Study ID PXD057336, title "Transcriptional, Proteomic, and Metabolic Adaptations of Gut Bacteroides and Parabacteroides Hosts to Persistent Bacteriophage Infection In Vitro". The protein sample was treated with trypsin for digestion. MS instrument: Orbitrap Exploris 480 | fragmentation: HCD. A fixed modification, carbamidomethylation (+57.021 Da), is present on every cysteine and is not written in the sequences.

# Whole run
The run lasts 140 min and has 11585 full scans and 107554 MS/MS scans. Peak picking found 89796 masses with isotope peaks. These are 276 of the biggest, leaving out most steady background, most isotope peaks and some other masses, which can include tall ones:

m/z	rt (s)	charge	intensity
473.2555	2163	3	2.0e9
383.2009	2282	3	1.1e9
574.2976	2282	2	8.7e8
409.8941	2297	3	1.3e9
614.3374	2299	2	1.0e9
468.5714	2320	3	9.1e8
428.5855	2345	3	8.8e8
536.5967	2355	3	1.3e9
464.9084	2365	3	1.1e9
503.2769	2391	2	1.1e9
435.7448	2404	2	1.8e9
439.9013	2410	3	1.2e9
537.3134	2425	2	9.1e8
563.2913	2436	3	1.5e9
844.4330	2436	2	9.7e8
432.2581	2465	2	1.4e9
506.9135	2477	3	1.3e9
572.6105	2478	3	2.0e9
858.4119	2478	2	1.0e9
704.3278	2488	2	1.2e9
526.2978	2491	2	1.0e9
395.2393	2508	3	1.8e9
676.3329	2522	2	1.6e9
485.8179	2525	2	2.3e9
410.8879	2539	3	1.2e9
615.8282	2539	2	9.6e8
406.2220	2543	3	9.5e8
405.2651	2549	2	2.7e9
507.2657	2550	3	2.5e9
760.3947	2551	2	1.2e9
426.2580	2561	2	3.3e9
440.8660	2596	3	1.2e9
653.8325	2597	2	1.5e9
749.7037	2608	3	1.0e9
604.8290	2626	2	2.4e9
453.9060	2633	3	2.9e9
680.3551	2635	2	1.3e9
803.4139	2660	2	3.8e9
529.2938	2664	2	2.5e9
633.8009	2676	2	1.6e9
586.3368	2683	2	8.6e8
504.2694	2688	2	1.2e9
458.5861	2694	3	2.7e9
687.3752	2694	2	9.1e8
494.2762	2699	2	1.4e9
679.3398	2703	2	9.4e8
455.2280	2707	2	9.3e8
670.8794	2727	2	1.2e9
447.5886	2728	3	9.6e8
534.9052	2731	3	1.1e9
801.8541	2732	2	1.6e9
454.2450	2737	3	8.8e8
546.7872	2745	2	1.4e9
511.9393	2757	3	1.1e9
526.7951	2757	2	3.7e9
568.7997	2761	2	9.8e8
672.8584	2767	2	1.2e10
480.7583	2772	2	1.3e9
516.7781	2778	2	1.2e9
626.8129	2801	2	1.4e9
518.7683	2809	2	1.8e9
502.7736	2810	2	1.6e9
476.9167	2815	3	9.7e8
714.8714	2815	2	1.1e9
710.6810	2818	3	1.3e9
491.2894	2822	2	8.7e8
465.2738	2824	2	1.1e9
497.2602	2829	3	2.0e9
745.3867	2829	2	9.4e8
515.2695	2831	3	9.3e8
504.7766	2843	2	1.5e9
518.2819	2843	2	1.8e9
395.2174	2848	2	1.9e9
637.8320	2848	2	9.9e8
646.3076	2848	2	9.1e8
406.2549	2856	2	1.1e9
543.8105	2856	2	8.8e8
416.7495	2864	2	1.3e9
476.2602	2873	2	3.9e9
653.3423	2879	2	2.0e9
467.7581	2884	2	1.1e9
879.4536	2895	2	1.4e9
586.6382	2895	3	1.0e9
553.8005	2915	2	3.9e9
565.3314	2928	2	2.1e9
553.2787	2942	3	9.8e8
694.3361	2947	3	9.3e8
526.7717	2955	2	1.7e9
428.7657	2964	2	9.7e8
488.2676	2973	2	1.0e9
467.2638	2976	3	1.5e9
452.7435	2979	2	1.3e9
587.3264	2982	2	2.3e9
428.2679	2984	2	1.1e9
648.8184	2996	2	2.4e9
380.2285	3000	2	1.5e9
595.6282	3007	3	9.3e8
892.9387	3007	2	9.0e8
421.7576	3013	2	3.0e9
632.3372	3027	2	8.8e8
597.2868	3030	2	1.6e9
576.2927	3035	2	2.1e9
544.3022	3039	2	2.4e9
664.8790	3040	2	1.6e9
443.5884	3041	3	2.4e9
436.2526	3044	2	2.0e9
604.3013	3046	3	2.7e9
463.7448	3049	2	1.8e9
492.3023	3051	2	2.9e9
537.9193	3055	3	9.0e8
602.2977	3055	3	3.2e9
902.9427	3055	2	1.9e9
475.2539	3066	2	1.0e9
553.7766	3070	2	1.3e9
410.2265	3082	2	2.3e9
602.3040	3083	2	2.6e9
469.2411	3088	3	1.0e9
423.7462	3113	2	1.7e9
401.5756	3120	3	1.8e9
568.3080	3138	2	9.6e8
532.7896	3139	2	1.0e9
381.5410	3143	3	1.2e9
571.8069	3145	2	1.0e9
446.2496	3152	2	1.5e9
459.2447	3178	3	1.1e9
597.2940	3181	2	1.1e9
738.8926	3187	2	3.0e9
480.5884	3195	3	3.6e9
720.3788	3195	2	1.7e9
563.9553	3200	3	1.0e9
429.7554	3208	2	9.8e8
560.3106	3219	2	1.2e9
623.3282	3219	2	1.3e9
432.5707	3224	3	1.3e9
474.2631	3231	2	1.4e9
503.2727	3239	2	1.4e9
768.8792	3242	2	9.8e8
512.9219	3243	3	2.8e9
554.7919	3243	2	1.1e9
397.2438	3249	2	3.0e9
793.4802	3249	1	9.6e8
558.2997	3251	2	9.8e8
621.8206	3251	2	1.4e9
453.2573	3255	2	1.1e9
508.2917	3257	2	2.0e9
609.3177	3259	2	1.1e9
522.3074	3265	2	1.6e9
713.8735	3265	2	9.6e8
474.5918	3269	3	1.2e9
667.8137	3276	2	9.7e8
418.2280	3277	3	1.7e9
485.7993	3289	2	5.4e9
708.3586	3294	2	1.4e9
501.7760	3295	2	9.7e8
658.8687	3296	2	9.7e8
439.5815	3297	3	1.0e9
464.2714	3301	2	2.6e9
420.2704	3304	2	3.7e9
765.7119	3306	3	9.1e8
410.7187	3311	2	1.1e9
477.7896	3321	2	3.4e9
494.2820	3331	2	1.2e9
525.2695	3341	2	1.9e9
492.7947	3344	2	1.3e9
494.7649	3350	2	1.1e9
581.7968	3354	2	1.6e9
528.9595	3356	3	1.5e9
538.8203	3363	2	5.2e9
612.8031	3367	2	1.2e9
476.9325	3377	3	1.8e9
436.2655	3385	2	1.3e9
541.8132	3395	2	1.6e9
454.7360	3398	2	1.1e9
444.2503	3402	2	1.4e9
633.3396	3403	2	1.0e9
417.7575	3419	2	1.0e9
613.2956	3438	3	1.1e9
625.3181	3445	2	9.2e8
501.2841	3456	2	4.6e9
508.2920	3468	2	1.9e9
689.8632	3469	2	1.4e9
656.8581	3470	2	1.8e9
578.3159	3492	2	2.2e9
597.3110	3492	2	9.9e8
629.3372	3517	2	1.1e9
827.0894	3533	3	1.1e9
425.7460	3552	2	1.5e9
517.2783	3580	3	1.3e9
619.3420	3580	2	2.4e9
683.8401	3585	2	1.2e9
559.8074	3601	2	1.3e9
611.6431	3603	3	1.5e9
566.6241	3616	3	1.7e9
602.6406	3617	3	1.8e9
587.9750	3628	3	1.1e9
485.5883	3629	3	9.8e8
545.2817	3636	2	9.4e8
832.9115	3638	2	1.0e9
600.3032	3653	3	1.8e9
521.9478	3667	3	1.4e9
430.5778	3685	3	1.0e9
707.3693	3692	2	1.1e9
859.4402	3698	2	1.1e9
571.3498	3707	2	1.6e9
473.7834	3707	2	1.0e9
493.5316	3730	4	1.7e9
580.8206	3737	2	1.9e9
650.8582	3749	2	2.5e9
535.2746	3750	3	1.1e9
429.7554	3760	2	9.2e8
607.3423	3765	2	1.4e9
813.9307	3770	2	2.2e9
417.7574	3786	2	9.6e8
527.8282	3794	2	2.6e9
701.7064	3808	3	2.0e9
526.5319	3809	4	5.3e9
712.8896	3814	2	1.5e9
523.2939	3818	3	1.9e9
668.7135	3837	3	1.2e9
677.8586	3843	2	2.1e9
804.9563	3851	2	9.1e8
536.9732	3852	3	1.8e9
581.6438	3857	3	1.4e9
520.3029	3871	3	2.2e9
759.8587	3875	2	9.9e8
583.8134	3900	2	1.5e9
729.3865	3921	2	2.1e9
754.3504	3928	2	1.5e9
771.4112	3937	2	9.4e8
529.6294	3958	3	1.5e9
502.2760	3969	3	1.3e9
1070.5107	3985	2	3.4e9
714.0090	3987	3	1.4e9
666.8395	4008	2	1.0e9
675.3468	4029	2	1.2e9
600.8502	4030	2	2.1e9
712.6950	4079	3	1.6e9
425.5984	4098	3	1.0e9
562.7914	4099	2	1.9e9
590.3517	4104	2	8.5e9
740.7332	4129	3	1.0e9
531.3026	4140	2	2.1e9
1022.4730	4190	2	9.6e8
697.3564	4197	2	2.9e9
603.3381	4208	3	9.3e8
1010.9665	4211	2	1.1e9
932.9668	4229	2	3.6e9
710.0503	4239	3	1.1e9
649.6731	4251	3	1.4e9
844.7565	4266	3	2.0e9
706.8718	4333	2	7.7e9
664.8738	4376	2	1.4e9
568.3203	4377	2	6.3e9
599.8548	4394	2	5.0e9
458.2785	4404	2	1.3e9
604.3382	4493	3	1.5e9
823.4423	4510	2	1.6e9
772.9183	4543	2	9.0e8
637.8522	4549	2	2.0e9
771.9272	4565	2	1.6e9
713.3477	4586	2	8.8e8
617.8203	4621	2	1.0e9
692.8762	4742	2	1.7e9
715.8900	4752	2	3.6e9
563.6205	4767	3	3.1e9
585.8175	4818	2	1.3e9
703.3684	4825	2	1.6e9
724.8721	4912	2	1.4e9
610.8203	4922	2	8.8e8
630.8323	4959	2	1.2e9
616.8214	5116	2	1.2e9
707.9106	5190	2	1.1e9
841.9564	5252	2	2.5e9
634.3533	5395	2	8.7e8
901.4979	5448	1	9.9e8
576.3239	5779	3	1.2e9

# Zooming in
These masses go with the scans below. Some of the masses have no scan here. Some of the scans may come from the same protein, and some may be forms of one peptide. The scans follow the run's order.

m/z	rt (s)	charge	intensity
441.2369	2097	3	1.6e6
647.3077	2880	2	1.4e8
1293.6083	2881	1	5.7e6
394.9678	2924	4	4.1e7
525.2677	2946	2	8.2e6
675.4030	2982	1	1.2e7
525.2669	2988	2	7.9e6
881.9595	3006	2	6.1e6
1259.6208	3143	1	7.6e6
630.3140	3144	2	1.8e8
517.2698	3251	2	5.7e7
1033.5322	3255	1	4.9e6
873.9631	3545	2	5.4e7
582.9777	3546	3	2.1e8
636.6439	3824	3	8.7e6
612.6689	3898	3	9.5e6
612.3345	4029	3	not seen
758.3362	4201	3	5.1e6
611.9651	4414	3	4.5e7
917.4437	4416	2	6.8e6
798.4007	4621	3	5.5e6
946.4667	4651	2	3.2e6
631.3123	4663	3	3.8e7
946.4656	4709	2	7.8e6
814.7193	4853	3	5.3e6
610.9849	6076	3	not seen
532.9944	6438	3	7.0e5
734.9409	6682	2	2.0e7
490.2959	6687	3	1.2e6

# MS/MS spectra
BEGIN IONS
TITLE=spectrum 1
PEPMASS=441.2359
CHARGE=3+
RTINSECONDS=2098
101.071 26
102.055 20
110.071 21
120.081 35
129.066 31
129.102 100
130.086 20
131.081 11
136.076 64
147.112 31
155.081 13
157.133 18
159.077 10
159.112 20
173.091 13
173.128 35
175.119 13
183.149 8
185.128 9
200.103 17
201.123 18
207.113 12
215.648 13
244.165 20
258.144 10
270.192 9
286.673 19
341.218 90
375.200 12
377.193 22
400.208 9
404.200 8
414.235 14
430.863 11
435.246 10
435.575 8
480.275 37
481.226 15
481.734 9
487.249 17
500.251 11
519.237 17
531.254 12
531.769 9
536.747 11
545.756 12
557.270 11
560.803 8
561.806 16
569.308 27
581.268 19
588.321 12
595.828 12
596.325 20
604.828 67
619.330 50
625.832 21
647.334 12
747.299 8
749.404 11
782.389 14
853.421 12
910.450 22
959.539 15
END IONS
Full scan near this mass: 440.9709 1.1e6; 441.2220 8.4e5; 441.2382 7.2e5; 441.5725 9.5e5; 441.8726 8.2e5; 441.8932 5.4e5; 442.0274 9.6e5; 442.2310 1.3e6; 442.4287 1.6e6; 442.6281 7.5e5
Ions assigned:
- y1 +K, 147.112
- y2 +P, 244.165
- y3 +P, 341.218
- y6 +HRD, 749.404
- y8 +PI, 959.539
- y8++, 480.275
- y9++ +Y, 561.806
- y11++ +GA, 625.832
- b2 +AG, 129.066
- b3 +A, 200.103
- y1-H2O, 129.102
- y1-NH3, 130.086
- y10-H2O++, 588.321
- a2, 101.071
- int. PIHRD, 619.330
- imm. H, 110.071
- imm. Y, 136.076
Leading candidate: AGAYPIHRDPPK (99%)

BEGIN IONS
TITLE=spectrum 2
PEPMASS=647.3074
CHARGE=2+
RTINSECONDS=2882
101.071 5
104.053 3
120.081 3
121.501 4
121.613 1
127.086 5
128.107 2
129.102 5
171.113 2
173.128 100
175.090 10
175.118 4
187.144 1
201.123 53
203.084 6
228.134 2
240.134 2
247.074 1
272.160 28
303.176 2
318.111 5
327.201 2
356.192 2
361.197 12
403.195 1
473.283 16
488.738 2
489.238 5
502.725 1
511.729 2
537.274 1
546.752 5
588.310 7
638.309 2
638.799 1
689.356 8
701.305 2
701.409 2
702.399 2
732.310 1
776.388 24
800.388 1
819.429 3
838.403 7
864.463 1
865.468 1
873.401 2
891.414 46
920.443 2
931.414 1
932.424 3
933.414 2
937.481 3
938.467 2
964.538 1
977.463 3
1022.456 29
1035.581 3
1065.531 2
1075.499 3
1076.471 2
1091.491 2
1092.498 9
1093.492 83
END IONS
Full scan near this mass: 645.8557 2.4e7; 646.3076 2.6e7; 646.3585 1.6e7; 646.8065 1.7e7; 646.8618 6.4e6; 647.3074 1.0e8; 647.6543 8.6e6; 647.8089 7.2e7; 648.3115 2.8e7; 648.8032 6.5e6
Ions assigned:
- y1 +R, 175.118
- y2 +Q, 303.176
- y4 +GL, 473.283
- y5 +D, 588.310
- y6 +T, 689.356
- y7 +S, 776.388
- y8 +D, 891.414
- y9 +M, 1022.456
- y9++, 511.729
- y10 +A, 1093.492
- b2 +TV, 201.123
- b3 +A, 272.160
- y8-H2O, 873.401
- y9-H2O++, 502.725
- y10-NH3, 1076.471
- a2, 173.128
- precursor-NH3++, 638.799
- int. VA, 171.113
- int. AM-CO, 175.090
- int. AM, 203.084
- int. MD, 247.074
- int. AMD, 318.111
- imm. Q, 101.071
- imm. M, 104.053
Leading candidate: TVAMDSTDGLQR (99%)
Probably mixed in: LNQVSDVQAYR, charge 2, m/z 646.83; its peaks: b2 228.134, b3 356.192, y4 537.274, y7 838.403, y9 1065.531

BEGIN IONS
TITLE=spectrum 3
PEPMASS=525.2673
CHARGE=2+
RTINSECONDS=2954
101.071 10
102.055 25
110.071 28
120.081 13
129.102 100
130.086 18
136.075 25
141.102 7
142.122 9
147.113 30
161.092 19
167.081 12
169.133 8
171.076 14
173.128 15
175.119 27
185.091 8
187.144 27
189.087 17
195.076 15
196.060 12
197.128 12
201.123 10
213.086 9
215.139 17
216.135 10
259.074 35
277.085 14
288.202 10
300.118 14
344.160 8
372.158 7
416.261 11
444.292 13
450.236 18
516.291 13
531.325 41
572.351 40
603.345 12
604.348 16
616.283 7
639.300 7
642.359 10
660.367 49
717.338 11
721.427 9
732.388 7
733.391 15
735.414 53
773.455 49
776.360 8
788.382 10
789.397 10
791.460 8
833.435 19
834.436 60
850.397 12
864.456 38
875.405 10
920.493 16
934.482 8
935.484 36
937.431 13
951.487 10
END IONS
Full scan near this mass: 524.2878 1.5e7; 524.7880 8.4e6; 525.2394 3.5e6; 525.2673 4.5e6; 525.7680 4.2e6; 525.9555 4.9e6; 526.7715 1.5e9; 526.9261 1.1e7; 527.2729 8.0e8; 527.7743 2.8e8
Ions assigned:
- y1 +R, 175.119
- y2 +I, 288.202
- y4 +GV, 444.292
- y5 +S, 531.325
- y6 +E, 660.367
- y7 +I, 773.455
- y8 +M(ox), 920.493
- b2 +EM(ox), 277.085
- b8, 875.405
- y6-H2O, 642.359
- b2-CH4SO, 213.086
- b2-H2O, 259.074
- b3-H2O, 372.158
- a1, 102.055
Leading candidate: EM(ox)IESGVIR (99%)
Probably mixed in: ITTETDLVR, charge 2, m/z 524.29; its peaks: b2 215.139, y5 603.345, y6 732.388, y7 833.435, y8 934.482

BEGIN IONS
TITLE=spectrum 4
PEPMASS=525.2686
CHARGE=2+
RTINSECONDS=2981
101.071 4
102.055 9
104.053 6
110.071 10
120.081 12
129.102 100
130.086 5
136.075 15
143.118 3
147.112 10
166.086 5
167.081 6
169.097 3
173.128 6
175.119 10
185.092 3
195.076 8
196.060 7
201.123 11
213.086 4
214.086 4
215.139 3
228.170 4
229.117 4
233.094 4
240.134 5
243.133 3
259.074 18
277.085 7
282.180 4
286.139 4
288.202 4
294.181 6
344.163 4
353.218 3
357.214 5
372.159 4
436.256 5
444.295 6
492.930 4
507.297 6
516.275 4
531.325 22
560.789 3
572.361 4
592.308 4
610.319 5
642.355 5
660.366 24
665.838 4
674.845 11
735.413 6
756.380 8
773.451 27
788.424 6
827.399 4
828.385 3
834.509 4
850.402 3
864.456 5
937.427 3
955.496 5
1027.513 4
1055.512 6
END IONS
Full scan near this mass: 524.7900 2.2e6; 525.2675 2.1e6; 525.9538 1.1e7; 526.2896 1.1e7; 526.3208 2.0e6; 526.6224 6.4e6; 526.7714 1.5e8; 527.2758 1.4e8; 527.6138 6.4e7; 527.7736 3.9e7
The same precursor as scan 3 and at about the same time. Shared peaks include that scan's b2, y1, y2, y4, y5, y6 and y7.
Ions assigned:
- y1 +R, 175.119
- y2 +I, 288.202
- y4 +GV, 444.295
- y5 +S, 531.325
- y6 +E, 660.366
- y7 +I, 773.451
- b2 +EM(ox), 277.085
- y6-H2O, 642.355
- b2-CH4SO, 213.086
- b2-H2O, 259.074
- b3-H2O, 372.159
- a1, 102.055
- int. SGVI, 357.214
- imm. M, 104.053
Leading candidate: EM(ox)IESGVIR (99%)

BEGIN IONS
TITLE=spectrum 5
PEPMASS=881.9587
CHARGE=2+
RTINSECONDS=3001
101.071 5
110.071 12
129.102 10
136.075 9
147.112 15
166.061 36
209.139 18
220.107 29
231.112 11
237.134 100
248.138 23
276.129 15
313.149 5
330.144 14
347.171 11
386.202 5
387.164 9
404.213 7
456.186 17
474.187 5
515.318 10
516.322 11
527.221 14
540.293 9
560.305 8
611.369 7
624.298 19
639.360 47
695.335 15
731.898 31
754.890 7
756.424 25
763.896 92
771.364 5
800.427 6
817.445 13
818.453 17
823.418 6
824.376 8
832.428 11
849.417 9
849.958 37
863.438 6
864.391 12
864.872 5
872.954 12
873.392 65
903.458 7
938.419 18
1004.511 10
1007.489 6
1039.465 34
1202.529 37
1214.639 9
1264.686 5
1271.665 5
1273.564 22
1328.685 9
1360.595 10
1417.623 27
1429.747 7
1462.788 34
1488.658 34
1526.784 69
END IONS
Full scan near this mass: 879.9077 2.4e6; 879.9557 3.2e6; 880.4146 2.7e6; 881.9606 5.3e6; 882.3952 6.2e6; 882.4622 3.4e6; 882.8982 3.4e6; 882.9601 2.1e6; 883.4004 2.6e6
Ions assigned:
- y1 +K, 147.112
- y5, 560.305
- y7 +PV, 756.424
- y8 +M(ox), 903.458
- y9 +T, 1004.511
- y11 +PI, 1214.639
- y12 +G, 1271.665
- y13 +G, 1328.685
- y15 +PT, 1526.784
- y15++, 763.896
- y16++ +H, 832.428
- b2 +VH, 237.134
- b10, 1007.489
- y1-H2O, 129.102
- y13-CH4SO, 1264.686
- y15-CH4SO, 1462.788
- y15-CH4SO++, 731.898
- y15-H2O++, 754.890
- y16-CH4SO++, 800.427
- y16-H2O++, 823.418
- a2, 209.139
- precursor-CH4SO++, 849.958
- precursor-H2O++, 872.954
- int. PTGG, 313.149
- imm. Q, 101.071
- imm. H, 110.071
Leading candidate: VHPTGGPITM(ox)PVGDQIK (99%)
Probably mixed in: QFAGSAYTNEAGYQEK, charge 2, m/z 882.40; its peaks: b3 347.171, y3 404.213, y5 624.298, y6 695.335, y7 824.376, y8 938.419, y9 1039.465, y10 1202.529, y11 1273.564, y12 1360.595, y13 1417.623, y14 1488.658

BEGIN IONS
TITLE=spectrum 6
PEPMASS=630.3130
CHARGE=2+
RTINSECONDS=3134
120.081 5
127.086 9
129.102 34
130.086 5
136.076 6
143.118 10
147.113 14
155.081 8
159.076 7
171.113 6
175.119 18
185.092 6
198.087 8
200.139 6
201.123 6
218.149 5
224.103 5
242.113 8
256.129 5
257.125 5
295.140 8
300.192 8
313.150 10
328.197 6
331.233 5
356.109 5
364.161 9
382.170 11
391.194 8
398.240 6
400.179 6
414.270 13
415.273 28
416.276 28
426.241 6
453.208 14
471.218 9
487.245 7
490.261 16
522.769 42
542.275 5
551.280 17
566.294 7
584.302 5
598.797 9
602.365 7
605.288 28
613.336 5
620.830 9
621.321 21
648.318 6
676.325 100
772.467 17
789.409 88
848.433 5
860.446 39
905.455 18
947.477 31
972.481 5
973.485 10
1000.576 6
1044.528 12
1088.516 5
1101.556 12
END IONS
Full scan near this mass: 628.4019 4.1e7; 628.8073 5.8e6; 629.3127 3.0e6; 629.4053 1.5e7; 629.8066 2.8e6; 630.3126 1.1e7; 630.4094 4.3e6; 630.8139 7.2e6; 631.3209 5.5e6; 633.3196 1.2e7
Ions assigned:
- y1 +R, 175.119
- y3 +TD, 391.194
- y4 +V, 490.261
- y5 +D, 605.288
- y6 +A, 676.325
- y7 +I, 789.409
- y8 +A, 860.446
- y9 +S, 947.477
- y10 +P, 1044.528
- y10++, 522.769
- y11 +G, 1101.556
- y11++, 551.280
- b2 +AS, 159.076
- b4 +GP, 313.150
- b5 +S, 400.179
- b6 +A, 471.218
- b7 +I, 584.302
- y11-H2O++, 542.275
- b3-H2O, 198.087
- b4-H2O, 295.140
- b5-H2O, 382.170
- b6-H2O, 453.208
- b7-H2O, 566.294
- int. GP-CO, 127.086
- int. GP, 155.081
- int. PS, 185.092
- int. VT, 201.123
- int. SGP-H2O, 224.103
- int. SGP, 242.113
- int. PSA, 256.129
Leading candidate: ASGPSAIADVTDR (99%)
Probably mixed in: GAAGVGTVTDLDGK, charge 2, m/z 630.83; its peaks: y1 147.113, b4 257.125, y6 648.318, y8 848.433, y9 905.455

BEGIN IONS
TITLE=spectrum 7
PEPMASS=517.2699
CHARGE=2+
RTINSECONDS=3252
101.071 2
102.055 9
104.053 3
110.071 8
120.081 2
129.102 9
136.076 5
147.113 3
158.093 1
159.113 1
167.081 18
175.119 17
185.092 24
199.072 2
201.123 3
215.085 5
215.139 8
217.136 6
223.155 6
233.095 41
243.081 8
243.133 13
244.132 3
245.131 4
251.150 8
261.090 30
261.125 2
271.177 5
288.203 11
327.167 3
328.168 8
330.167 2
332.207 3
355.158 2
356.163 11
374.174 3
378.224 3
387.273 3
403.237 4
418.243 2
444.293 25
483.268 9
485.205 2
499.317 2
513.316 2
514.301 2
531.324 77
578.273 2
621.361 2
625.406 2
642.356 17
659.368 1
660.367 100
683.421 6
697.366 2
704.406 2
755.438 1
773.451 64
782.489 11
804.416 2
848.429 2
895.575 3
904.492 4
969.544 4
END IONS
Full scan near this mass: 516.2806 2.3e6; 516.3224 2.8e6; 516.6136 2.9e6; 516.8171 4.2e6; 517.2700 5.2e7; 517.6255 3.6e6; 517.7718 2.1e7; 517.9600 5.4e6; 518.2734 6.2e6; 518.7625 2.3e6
Compared with scan 3, the neutral mass is about 15.99 Da lighter. Shared peaks include that scan's y1, y2, y4, y5, y6 and y7. Moved by the same mass: scan 3's b2 to 261.090, y8 to 904.492.
Ions assigned:
- y1 +R, 175.119
- y2 +I, 288.203
- y3 +V, 387.273
- y4 +G, 444.293
- y5 +S, 531.324
- y6 +E, 660.367
- y7 +I, 773.451
- y8 +M, 904.492
- b2 +EM, 261.090
- b3 +I, 374.174
- y1-NH3, 158.093
- y2-NH3, 271.177
- y5-H2O, 513.316
- y5-NH3, 514.301
- y6-H2O, 642.356
- y7-H2O, 755.438
- y7-H2O++, 378.224
- b2-H2O, 243.081
- b3-H2O, 356.163
- b4-H2O, 485.205
- a1, 102.055
- a2, 233.095
- int. IE-CO, 215.139
- int. MI-CO, 217.136
- int. IE, 243.133
- int. MI, 245.131
- int. IES, 330.167
- imm. M, 104.053
Leading candidate: EMIESGVIR (99%)

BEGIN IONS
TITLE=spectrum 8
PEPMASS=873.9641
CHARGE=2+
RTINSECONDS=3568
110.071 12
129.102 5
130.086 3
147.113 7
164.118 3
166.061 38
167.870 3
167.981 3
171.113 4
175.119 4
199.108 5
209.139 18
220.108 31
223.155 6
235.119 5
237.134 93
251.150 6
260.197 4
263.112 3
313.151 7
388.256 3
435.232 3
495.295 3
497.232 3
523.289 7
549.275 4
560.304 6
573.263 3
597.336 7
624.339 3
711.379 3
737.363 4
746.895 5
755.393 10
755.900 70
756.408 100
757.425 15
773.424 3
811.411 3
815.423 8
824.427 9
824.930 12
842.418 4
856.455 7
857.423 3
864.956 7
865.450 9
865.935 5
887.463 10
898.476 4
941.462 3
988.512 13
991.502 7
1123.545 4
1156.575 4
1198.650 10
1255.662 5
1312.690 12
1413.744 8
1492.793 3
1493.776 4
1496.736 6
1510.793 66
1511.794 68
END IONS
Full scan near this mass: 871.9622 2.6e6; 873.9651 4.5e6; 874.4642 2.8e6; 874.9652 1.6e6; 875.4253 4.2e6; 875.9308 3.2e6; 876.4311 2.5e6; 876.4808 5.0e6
Compared with scan 5, this peptide measures about 15.99 Da lighter. The peaks in common include that scan's b2, y1 and y5. Shifted by that mass: that scan's b10 to 991.502, y8 to 887.463, y9 to 988.512, y11 to 1198.650, y12 to 1255.662.
Ions assigned:
- y1 +K, 147.113
- y2 +I, 260.197
- y3 +Q, 388.256
- y5 +GD, 560.304
- y8 +MPV, 887.463
- y9 +T, 988.512
- y11 +PI, 1198.650
- y12 +G, 1255.662
- y13 +G, 1312.690
- y14 +T, 1413.744
- y15 +P, 1510.793
- y15++, 755.900
- y16++ +H, 824.427
- b2 +VH, 237.134
- b4 +PT, 435.232
- b6 +GG, 549.275
- b10, 991.502
- y1-H2O, 129.102
- y1-NH3, 130.086
- y15-H2O, 1492.793
- y15-NH3, 1493.776
- y15-H2O++, 746.895
- y16-H2O++, 815.423
- a2, 209.139
- precursor-H2O++, 864.956
- precursor-NH3++, 865.450
- int. PT-CO, 171.113
- int. PT, 199.108
- int. HP, 235.119
- int. PTGG, 313.151
- int. PVGDQ, 497.232
- int. PTGGPI, 523.289
- imm. H, 110.071
- y15++ M+1, 756.408
- y16++ M+1, 824.930
- y15 M+1, 1511.794
Leading candidate: VHPTGGPITMPVGDQIK (99%)

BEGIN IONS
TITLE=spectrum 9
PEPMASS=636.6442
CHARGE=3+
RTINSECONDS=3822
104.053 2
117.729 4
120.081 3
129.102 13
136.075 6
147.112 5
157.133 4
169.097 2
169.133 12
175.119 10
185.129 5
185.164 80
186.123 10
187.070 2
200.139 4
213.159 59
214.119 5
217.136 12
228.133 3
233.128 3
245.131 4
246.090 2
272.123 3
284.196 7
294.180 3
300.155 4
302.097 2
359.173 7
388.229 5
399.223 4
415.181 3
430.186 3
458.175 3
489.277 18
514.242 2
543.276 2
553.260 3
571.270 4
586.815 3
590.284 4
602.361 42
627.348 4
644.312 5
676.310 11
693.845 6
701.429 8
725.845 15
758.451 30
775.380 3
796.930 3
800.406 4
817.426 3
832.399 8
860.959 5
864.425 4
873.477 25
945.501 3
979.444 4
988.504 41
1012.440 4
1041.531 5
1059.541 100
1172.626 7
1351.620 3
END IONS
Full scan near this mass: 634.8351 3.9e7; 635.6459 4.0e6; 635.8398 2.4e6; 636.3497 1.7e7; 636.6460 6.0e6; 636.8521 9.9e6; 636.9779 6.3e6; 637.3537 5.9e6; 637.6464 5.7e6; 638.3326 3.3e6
Ions assigned:
- y1 +R, 175.119
- y7, 864.425
- y8 +D, 979.444
- y10++ +SI, 590.284
- y12 +GD, 1351.620
- y12++, 676.310
- y13++ +V, 725.845
- y14++ +V, 775.380
- y15++ +N, 832.399
- b2 +LM, 245.131
- b3 +N, 359.173
- y12-CH4SO++, 644.312
- y13-CH4SO++, 693.845
- y15-CH4SO++, 800.406
- a2, 217.136
- imm. M, 104.053
Leading candidate: LMNVVGDSIDGM(ox)KELDR (90%)
Probably mixed in: VLADDGVLTNVR, charge 2, m/z 636.35; its peaks: b2 213.159, b3 284.196, y3 388.229, b4 399.223, y4 489.277, b6 571.270, y5 602.361, y6 701.429, y7 758.451, y8 873.477, y9 988.504, y10 1059.541, y11 1172.626

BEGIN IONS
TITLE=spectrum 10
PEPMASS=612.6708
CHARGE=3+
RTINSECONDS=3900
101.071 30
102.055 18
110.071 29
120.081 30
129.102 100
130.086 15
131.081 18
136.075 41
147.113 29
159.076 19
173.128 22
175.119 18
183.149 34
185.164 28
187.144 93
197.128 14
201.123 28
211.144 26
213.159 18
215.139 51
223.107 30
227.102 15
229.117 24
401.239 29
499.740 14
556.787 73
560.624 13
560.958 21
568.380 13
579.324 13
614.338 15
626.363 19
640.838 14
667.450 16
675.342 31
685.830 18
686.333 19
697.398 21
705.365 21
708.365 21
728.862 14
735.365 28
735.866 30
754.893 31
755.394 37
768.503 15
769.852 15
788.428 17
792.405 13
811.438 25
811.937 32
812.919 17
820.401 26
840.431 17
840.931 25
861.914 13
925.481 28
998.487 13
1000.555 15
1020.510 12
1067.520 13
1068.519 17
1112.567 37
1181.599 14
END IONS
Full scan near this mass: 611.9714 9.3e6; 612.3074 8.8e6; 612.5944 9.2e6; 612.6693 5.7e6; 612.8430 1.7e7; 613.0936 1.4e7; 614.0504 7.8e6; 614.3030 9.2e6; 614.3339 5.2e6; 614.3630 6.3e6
Ions assigned:
- y1 +R, 175.119
- y6, 675.342
- y7 +I, 788.428
- y8 +H, 925.481
- y10 +QQ, 1181.599
- y11++ +V, 640.838
- y12++ +E, 705.365
- y13++ +V, 754.893
- y14++ +I, 811.438
- b2 +TL, 215.139
- b2-H2O, 197.128
- a2, 187.144
- imm. Q, 101.071
- imm. E, 102.055
- imm. H, 110.071
- y13++ M+1, 755.394
- y14++ M+1, 811.937
Leading candidate: TLIVEVQQHIGENTVR (99%)

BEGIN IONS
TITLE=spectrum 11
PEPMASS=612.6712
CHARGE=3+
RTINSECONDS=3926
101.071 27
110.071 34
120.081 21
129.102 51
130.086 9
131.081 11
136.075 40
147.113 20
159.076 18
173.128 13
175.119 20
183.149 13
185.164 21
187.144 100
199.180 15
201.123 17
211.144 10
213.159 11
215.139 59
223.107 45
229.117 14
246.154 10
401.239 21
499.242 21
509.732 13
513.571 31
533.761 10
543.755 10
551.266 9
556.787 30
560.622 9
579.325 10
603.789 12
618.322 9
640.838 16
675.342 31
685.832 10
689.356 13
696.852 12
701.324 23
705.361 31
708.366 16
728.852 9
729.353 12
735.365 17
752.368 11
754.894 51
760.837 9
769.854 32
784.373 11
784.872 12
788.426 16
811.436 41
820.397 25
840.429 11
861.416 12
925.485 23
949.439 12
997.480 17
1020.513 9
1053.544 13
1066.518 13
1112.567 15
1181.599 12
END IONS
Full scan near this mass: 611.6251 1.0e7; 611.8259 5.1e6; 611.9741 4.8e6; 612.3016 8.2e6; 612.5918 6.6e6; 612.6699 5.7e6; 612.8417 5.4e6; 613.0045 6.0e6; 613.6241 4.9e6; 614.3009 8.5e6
The same precursor as scan 10 and at about the same time. Recurring here: that scan's y6, y7, y8, y10, y11++, y12++, y13++ and y14++.
Ions assigned:
- y1 +R, 175.119
- y5, 618.322
- y6 +G, 675.342
- y7 +I, 788.426
- y8 +H, 925.485
- y9 +Q, 1053.544
- y10 +Q, 1181.599
- y11++ +V, 640.838
- y12++ +E, 705.361
- y13++ +V, 754.894
- y14++ +I, 811.436
- b2 +TL, 215.139
- y12-NH3++, 696.852
- a2, 187.144
- imm. Q, 101.071
- imm. H, 110.071
Leading candidate: TLIVEVQQHIGENTVR (99%)

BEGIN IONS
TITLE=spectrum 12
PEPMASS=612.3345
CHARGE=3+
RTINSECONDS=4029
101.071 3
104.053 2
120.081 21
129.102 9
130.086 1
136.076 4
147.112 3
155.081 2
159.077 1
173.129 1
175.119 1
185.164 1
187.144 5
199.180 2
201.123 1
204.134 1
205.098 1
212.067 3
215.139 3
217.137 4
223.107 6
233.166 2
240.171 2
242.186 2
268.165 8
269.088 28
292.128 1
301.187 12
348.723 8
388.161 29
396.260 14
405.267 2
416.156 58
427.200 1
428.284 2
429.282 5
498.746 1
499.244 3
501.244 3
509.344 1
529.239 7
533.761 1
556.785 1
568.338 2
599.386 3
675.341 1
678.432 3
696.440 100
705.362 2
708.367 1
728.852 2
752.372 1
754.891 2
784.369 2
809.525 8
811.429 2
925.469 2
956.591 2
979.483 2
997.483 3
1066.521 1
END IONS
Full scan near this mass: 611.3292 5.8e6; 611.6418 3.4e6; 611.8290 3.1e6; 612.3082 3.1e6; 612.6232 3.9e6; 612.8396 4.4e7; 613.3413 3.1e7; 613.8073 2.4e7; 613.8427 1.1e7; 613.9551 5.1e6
Ions assigned: none
Leading candidate: unassigned

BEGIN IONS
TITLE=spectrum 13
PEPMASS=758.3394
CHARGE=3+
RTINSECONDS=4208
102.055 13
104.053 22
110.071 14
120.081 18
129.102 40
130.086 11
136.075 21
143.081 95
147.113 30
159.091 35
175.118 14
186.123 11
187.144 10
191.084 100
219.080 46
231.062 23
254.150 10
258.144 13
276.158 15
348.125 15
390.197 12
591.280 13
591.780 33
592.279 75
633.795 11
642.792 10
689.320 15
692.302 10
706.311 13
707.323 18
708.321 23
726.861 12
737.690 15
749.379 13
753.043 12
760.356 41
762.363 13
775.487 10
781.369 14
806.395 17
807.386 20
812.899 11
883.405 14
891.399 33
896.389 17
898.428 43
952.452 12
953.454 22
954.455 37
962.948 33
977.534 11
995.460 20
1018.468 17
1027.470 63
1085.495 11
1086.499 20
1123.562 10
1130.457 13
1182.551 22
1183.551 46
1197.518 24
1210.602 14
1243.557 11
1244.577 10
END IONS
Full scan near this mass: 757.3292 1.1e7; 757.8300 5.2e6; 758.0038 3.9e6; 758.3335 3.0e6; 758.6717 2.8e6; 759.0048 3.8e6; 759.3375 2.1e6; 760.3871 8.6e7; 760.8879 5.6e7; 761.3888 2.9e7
Ions assigned:
- y1 +K, 147.113
- y2 +E, 276.158
- y6, 781.369
- y7 +D, 896.389
- y8 +V, 995.460
- y9 +K, 1123.562
- y10 +S, 1210.602
- y13++ +WDL, 812.899
- y15++ +GN, 898.428
- y16++ +E, 962.948
- y17++ +E, 1027.470
- b2 +SM, 219.080
- b3 +E, 348.125
- y1-H2O, 129.102
- y1-NH3, 130.086
- y2-H2O, 258.144
- y16-NH3++, 954.455
- y17-H2O++, 1018.468
- a2, 191.084
- imm. E, 102.055
- imm. M, 104.053
- imm. Y, 136.075
- imm. W, 159.091
Leading candidate: SMEEGNWDLSKVDYNEVEK at M+1 (99%)

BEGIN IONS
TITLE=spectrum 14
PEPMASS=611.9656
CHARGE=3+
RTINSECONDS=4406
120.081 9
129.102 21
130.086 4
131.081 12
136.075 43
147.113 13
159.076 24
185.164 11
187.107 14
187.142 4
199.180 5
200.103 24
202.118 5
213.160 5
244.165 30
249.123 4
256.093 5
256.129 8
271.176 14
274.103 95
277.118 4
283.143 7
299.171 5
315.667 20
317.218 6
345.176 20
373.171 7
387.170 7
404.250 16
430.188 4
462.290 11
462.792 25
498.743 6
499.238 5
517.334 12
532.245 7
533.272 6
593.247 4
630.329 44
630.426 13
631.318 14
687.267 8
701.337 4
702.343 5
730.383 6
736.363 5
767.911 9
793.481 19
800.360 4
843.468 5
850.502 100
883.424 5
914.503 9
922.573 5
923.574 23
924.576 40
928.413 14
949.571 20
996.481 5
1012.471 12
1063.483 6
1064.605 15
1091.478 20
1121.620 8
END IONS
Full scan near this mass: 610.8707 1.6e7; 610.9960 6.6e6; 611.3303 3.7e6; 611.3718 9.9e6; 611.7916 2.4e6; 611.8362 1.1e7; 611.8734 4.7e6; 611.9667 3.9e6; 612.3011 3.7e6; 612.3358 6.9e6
Ions assigned:
- y1 +K, 147.113
- y2 +P, 244.165
- y5 +SAM, 533.272
- y6 +P, 630.329
- y6++, 315.667
- b6, 687.267
- b7 +I, 800.360
- b9 +AG, 928.413
- b10 +Y, 1091.478
- y1-H2O, 129.102
- y1-NH3, 130.086
- a10, 1063.483
- int. PSA, 256.129
- int. PSAM, 387.170
- imm. Y, 136.075
Leading candidate: YGDDHVIAGYIPSAMPK (99%)
Probably mixed in: TGDVGYIISGIK, charge 2, m/z 611.84; its peaks: b2 159.076, b3 274.103, y3 317.218, b4 373.171, y4 404.250, y5 517.334, y7 793.481, y8 850.502, y9 949.571, y11 1121.620

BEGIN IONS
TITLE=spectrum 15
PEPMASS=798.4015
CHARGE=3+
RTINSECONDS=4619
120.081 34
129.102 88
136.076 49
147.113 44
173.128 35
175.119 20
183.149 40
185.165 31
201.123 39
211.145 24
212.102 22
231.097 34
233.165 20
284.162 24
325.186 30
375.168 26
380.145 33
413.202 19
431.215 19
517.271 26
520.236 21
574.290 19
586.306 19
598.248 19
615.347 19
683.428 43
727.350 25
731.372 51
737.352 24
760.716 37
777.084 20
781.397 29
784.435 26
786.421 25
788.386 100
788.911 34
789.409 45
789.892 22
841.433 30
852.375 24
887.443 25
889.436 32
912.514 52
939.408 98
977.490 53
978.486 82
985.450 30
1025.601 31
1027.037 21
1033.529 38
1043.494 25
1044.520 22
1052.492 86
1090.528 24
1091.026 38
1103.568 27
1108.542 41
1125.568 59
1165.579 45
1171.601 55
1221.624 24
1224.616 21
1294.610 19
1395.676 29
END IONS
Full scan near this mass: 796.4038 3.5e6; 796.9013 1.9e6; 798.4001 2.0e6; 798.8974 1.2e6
Ions assigned:
- y1 +K, 147.113
- y4 +YYT, 574.290
- y5 +Y, 737.352
- y6 +D, 852.375
- y7 +S, 939.408
- y8 +L, 1052.492
- y9 +L, 1165.579
- y10 +E, 1294.610
- y11 +T, 1395.676
- y1-H2O, 129.102
- y13-NH3++, 789.892
- int. VTTE, 431.215
- imm. Y, 136.076
Leading candidate: TM(ox)YGVTKVTTELLSDYYYTK at M+1 (90%)

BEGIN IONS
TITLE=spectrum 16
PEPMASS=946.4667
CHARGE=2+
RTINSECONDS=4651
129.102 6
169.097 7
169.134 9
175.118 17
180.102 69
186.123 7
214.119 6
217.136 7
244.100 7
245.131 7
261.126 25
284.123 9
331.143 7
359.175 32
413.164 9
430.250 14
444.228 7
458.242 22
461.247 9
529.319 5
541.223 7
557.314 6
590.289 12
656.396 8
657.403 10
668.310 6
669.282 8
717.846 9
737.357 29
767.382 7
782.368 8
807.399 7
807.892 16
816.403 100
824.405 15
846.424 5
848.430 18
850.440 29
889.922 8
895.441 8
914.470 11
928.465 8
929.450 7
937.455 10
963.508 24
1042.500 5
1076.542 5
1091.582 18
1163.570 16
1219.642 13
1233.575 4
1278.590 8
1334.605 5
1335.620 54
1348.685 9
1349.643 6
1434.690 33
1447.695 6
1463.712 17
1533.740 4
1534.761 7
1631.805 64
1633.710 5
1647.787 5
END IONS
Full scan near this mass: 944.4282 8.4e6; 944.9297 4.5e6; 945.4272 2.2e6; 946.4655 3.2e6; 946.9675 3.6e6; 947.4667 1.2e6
Against scan 9, the neutral mass is about 15.99 Da lighter. The peaks in common include scan 9's b2, b3 and y1. Moved by the same mass, divided by the ion's charge: that scan's y7 to 848.430, y12 to 1335.620, y12++ to 668.310, y13++ to 717.846, y14++ to 767.382.
Ions assigned:
- y1 +R, 175.118
- y7, 848.430
- y9 +ID, 1076.542
- y10 +S, 1163.570
- y11 +D, 1278.590
- y12 +G, 1335.620
- y12++, 668.310
- y13 +V, 1434.690
- y13++, 717.846
- y14 +V, 1533.740
- y14++, 767.382
- y15 +N, 1647.787
- y15++, 824.405
- y16++ +M, 889.922
- b2 +LM, 245.131
- b3 +N, 359.175
- b4 +V, 458.242
- b5 +V, 557.314
- a2, 217.136
- a4, 430.250
- a5, 529.319
- precursor-H2O++, 937.455
- int. NV-CO, 186.123
- int. NV, 214.119
- int. MNVV, 444.228
Leading candidate: LMNVVGDSIDGMKELDR (85%); else other (15%)

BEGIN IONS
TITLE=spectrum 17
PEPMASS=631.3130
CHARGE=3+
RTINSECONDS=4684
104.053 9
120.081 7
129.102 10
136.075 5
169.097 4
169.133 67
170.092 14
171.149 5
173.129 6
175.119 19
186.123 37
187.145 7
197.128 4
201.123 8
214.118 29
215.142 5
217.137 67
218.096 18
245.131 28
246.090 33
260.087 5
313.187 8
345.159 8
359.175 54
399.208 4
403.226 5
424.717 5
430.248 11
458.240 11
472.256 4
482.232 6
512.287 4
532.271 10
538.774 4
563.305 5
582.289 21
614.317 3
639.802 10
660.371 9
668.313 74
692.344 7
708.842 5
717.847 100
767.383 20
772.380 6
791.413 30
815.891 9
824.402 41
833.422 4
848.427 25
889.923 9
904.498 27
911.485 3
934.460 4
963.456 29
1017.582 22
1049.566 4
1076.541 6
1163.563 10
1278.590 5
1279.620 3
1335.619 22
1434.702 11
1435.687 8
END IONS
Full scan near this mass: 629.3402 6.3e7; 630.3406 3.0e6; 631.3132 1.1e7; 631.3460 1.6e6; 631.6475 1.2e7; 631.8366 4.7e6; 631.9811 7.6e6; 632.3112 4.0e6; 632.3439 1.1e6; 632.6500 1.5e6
Same neutral mass as scan 16, in a different charge state. Recurring here: scan 16's y10, y11, y12, y12++, y13++, y14++, y15++ and y16++.
Ions assigned:
- y1 +R, 175.119
- y3 +LD, 403.226
- y4 +E, 532.271
- y5 +K, 660.371
- y6 +M, 791.413
- y7 +G, 848.427
- y7++, 424.717
- y8 +D, 963.456
- y8++, 482.232
- y9 +I, 1076.541
- y9++, 538.774
- y10 +S, 1163.563
- y10++, 582.289
- y11 +D, 1278.590
- y11++, 639.802
- y12 +G, 1335.619
- y12++, 668.313
- y13++ +V, 717.847
- y14++ +V, 767.383
- y15++ +N, 824.402
- y16++ +M, 889.923
- b2 +LM, 245.131
- b3 +N, 359.175
- b4 +V, 458.240
- y13-H2O++, 708.842
- y15-NH3++, 815.891
- a2, 217.137
- a4, 430.248
- int. SI-CO, 173.129
- int. NV-CO, 186.123
- int. SI, 201.123
- int. NV, 214.118
- int. GDS, 260.087
- int. NVV, 313.187
- int. MNV, 345.159
- imm. M, 104.053
Leading candidate: LMNVVGDSIDGMKELDR (99%)
Probably mixed in: NMLIVESLTDK, charge 2, m/z 631.84; its peaks: b2 246.090, b4 472.256, y5 563.305, y6 692.344, y8 904.498, y9 1017.582

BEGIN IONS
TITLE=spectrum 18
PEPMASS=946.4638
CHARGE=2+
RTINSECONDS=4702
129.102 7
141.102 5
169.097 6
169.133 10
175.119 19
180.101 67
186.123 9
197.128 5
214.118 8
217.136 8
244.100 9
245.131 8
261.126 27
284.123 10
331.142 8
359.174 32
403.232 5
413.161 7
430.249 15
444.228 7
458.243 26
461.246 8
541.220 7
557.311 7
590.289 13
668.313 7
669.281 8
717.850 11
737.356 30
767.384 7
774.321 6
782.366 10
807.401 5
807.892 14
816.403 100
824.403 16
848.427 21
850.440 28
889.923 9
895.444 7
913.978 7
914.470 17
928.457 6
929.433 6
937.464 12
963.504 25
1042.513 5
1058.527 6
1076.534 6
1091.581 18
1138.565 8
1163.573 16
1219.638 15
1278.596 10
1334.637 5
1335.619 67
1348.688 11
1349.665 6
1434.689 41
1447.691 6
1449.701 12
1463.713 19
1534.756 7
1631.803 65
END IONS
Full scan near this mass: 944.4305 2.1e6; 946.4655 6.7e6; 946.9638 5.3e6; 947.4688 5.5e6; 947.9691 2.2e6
The same neutral mass as scan 17, in a different charge state and at about the same time. Recurring here: that scan's y10, y11, y12, y12++, y13++, y14++, y15++ and y16++.
Ions assigned:
- y1 +R, 175.119
- y3 +LD, 403.232
- y7, 848.427
- y9 +ID, 1076.534
- y10 +S, 1163.573
- y11 +D, 1278.596
- y12 +G, 1335.619
- y12++, 668.313
- y13 +V, 1434.689
- y13++, 717.850
- y14++ +V, 767.384
- y15++ +N, 824.403
- y16++ +M, 889.923
- b2 +LM, 245.131
- b3 +N, 359.174
- b4 +V, 458.243
- b5 +V, 557.311
- y9-H2O, 1058.527
- a2, 217.136
- a4, 430.249
- precursor-H2O++, 937.464
- int. NV-CO, 186.123
- int. NV, 214.118
- int. MNVV, 444.228
Leading candidate: LMNVVGDSIDGMKELDR (99%)
Probably mixed in: LM(ox)PADEQQLLFENTAR, charge 2, m/z 946.46; its peaks: b2 261.126, y4 461.246, y5 590.289, y6 737.356, y7 850.440, y9 1091.581, y10 1219.638, y11 1348.688, y12 1463.713, y13 1534.756, y14 1631.803

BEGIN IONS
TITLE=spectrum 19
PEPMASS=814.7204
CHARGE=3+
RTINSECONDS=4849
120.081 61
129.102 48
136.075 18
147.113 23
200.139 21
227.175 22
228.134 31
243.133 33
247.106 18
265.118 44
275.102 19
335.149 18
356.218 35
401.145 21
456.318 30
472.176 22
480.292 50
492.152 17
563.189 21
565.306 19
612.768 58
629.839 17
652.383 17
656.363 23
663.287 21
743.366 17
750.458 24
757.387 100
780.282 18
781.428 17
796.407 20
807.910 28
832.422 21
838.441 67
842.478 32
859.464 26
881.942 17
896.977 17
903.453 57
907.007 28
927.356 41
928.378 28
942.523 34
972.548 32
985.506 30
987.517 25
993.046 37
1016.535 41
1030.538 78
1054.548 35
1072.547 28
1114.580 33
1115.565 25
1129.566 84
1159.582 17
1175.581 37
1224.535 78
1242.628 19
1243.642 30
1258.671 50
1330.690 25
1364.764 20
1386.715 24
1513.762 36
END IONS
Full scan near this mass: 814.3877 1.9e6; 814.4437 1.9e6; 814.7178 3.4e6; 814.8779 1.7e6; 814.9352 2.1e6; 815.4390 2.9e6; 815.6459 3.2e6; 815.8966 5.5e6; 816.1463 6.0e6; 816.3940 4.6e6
Ions assigned:
- y1 +K, 147.113
- y4 +PHV, 480.292
- y6 +AT, 652.383
- y7 +E, 781.428
- y8 +G, 838.441
- y9 +F, 985.506
- y10 +S, 1072.547
- y11 +G, 1129.566
- y12 +I, 1242.628
- y15 +PSS, 1513.762
- y15++, 757.387
- y16++ +T, 807.910
- b8, 928.378
- y1-H2O, 129.102
- y10-H2O, 1054.548
- b2-H2O, 275.102
- b4-H2O, 492.152
- b5-H2O, 563.189
- a2, 265.118
- imm. F, 120.081
- imm. Y, 136.075
- y12 M+1, 1243.642
Leading candidate: EYGCAVFTPSSIGSFGEATPHVK at M+1 (99%)

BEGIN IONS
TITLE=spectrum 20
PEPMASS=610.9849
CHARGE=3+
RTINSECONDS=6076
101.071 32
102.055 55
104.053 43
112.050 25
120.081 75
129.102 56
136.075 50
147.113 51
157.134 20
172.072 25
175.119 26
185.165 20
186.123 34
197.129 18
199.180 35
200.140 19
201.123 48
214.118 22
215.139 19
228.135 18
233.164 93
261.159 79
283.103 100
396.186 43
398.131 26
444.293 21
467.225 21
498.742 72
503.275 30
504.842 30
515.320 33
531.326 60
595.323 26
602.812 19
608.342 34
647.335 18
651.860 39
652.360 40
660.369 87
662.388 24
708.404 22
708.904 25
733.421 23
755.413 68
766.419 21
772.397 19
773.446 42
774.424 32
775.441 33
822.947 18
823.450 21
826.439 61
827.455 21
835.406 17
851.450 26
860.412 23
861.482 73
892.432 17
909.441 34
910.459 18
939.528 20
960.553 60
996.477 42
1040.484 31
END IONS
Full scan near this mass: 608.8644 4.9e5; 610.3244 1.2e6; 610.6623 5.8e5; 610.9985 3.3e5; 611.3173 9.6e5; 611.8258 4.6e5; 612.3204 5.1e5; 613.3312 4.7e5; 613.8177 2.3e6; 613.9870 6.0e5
Compared with scan 7, this peptide measures about 797.41 Da heavier. Recurring here: that scan's y1, y4, y5, y6 and y7.
Ions assigned:
- y1 +R, 175.119
- y4 +GVI, 444.293
- y5 +S, 531.326
- y6 +E, 660.369
- y7 +I, 773.446
- y10++ +REM, 595.323
- y11++ +L, 651.860
- y12++ +L, 708.404
- y14++ +ND, 822.947
- y15++ +G, 851.450
- b3-H2O, 283.103
- b4-H2O, 398.131
- b8-H2O, 909.441
- b9-H2O, 1040.484
- a1, 102.055
- imm. M, 104.053
- y11++ M+1, 652.360
- y12++ M+1, 708.904
- y14++ M+1, 823.450
Leading candidate: EGNDLLREMIESGVIR (99%)

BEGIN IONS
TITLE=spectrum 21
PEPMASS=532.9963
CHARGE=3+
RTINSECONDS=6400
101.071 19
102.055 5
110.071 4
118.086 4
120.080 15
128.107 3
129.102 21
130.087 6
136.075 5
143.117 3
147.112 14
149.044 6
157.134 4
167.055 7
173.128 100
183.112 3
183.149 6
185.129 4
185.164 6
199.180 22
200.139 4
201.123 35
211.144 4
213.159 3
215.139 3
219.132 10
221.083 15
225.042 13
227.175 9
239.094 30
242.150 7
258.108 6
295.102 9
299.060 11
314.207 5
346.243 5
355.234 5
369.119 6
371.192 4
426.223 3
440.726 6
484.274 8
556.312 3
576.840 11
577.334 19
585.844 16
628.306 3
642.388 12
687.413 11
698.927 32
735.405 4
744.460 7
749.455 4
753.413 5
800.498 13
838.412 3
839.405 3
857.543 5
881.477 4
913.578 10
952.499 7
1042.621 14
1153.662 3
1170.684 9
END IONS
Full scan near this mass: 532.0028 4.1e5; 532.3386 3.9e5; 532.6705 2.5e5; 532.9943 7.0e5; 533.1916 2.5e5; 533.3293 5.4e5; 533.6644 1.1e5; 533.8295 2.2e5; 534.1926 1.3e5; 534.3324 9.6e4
Ions assigned:
- y1 +K, 147.112
- y3 +AK, 346.243
- y6 +NNI, 687.413
- y7 +I, 800.498
- y8 +L, 913.578
- y9 +E, 1042.621
- y10 +Q, 1170.684
- y10++, 585.844
- y11++ +I, 642.388
- y12++ +L, 698.927
- b2 +TV, 201.123
- b3 +L, 314.207
- y1-H2O, 129.102
- y1-NH3, 130.087
- y10-NH3, 1153.662
- y10-H2O++, 576.840
- y10-NH3++, 577.334
- b2-H2O, 183.112
- a2, 173.128
- int. IA-CO, 157.134
- int. IA, 185.129
- int. VL-CO, 185.164
- int. LI-CO, 199.180
- int. AK, 200.139
- int. VL, 213.159
- int. LI, 227.175
- int. IQ, 242.150
- int. QE, 258.108
- int. LIQ, 355.234
- int. IQE, 371.192
- int. LIQE, 484.274
- imm. Q, 101.071
- imm. E, 102.055
Leading candidate: TVLIQELINNIAKK (99%)

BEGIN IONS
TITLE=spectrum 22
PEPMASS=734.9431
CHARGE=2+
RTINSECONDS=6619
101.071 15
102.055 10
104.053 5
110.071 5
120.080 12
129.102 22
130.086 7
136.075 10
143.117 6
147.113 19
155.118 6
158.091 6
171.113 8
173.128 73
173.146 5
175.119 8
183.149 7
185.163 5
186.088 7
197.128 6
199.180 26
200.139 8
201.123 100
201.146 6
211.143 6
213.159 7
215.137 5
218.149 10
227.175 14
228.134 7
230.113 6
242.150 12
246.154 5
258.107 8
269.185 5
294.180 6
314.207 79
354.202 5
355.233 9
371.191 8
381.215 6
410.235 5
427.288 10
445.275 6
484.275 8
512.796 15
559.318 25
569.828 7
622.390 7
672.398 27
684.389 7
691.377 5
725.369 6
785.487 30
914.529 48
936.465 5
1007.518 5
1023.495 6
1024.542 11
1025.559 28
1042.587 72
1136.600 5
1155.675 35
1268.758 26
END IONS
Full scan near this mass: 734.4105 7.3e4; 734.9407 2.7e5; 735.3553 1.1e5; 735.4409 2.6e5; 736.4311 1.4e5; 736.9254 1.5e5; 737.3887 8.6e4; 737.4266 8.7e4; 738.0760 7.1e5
Against scan 21, the neutral mass is about 128.10 Da lighter. The peaks in common include scan 21's b2, b3 and y1. Moved by the same mass: scan 21's y3 to 218.149 (y2 here), y6 to 559.318 (y5 here), y7 to 672.398 (y6 here), y8 to 785.487 (y7 here), y9 to 914.529 (y8 here).
Ions assigned:
- y1 +K, 147.113
- y2 +A, 218.149
- y4 +NI, 445.275
- y5 +N, 559.318
- y6 +I, 672.398
- y7 +L, 785.487
- y8 +E, 914.529
- y9 +Q, 1042.587
- y10 +I, 1155.675
- y11 +L, 1268.758
- b2 +TV, 201.123
- b3 +L, 314.207
- b4 +I, 427.288
- b6 +QE, 684.389
- y1-H2O, 129.102
- y1-NH3, 130.086
- y2-H2O, 200.139
- y9-NH3, 1025.559
- y9-H2O++, 512.796
- y10-NH3++, 569.828
- a2, 173.128
- int. VL-CO, 185.163
- int. LI-CO, 199.180
- int. VL, 213.159
- int. LI, 227.175
- int. IN, 228.134
- int. QE-CO, 230.113
- int. IQ, 242.150
- int. QE, 258.107
- int. LIQ, 355.233
- int. IQE, 371.191
- int. LIQE, 484.275
- imm. Q, 101.071
- imm. E, 102.055
Leading candidate: TVLIQELINNIAK (99%)

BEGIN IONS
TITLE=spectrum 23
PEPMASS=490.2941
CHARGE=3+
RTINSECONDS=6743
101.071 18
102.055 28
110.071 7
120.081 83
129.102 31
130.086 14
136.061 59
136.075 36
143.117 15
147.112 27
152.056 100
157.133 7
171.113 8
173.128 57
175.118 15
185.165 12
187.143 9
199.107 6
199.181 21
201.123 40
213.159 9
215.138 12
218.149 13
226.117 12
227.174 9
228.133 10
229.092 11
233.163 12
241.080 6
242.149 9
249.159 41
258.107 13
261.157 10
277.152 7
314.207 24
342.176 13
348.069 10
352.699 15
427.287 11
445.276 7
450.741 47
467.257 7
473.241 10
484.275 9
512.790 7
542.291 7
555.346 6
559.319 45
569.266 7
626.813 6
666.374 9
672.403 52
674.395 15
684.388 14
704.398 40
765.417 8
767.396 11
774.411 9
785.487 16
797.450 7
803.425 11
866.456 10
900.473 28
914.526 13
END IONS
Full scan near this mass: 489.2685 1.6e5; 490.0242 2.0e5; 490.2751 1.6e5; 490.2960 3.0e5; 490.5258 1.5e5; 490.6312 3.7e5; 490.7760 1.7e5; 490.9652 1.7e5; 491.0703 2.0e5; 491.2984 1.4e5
The same neutral mass as scan 22, at another charge, but 2 min later. Recurring here: scan 22's b6, y1, y2, y4, y5, y6, y7 and y8.
Ions assigned:
- y1 +K, 147.112
- y2 +A, 218.149
- y4 +NI, 445.276
- y5 +N, 559.319
- y6 +I, 672.403
- y7 +L, 785.487
- y8 +E, 914.526
- b2 +TV, 201.123
- b3 +L, 314.207
- b4 +I, 427.287
- b5 +Q, 555.346
- b6 +E, 684.388
- y1-H2O, 129.102
- y1-NH3, 130.086
- y5-NH3, 542.291
- y9-H2O++, 512.790
- a2, 173.128
- int. INN, 342.176
- int. LIQE, 484.275
- imm. Q, 101.071
- imm. E, 102.055
Leading candidate: TVLIQELINNIAK (99%)

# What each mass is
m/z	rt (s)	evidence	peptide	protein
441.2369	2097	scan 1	AGAYPIHRDPPK	a variant or close relative of atpD
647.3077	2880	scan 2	TVAMDSTDGLQR	atpD
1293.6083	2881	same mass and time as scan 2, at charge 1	TVAMDSTDGLQR	atpD
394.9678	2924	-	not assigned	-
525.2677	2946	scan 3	EM(ox)IESGVIR	atpD
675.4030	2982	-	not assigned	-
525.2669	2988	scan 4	EM(ox)IESGVIR	atpD
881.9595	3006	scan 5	VHPTGGPITM(ox)PVGDQIK	atpD
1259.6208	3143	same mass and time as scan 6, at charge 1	ASGPSAIADVTDR	Putative epimerase/dehydratase (A0A6N2W0I7)
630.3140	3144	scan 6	ASGPSAIADVTDR	Putative epimerase/dehydratase (A0A6N2W0I7)
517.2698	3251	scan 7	EMIESGVIR	atpD
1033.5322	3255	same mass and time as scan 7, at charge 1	EMIESGVIR	atpD
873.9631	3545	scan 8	VHPTGGPITMPVGDQIK	atpD
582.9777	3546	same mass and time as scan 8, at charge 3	VHPTGGPITMPVGDQIK	atpD
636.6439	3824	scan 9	LMNVVGDSIDGM(ox)KELDR	atpD (or a close relative)
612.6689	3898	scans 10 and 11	TLIVEVQQHIGENTVR	atpD
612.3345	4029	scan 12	not assigned	-
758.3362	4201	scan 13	SMEEGNWDLSKVDYNEVEK at M+1	atpD
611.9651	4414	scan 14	YGDDHVIAGYIPSAMPK	Putative epimerase/dehydratase (A0A6N2W0I7)
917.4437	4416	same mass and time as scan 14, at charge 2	YGDDHVIAGYIPSAMPK	Putative epimerase/dehydratase (A0A6N2W0I7)
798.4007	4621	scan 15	TM(ox)YGVTKVTTELLSDYYYTK at M+1	Putative epimerase/dehydratase (A0A6N2W0I7)
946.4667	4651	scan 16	LMNVVGDSIDGMKELDR	atpD (or a close relative)
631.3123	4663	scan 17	LMNVVGDSIDGMKELDR	atpD (or a close relative)
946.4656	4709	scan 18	LMNVVGDSIDGMKELDR	atpD (or a close relative)
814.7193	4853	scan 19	EYGCAVFTPSSIGSFGEATPHVK at M+1	Putative epimerase/dehydratase (A0A6N2W0I7)
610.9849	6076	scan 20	EGNDLLREMIESGVIR	atpD
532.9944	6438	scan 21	TVLIQELINNIAKK	atpD
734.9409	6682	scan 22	TVLIQELINNIAK	atpD
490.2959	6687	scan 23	TVLIQELINNIAK	atpD

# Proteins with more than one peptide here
- Scans 1, 2, 3, 4, 5, 7, 8, 9, 10, 11, 13, 16, 17, 18, 20, 21, 22 and 23: 10 peptides of ATP synthase subunit beta (atpD, A0A414L9H7, Bacteroides intestinalis) or of its close relatives.
- Scans 6, 14, 15 and 19: 4 peptides of Putative epimerase/dehydratase (BILFYP9_02996, A0A6N2W0I7, Bacteroides intestinalis). These scans cover residues 25-41, 46-58, 108-130 and 141-160 of its 318 residues.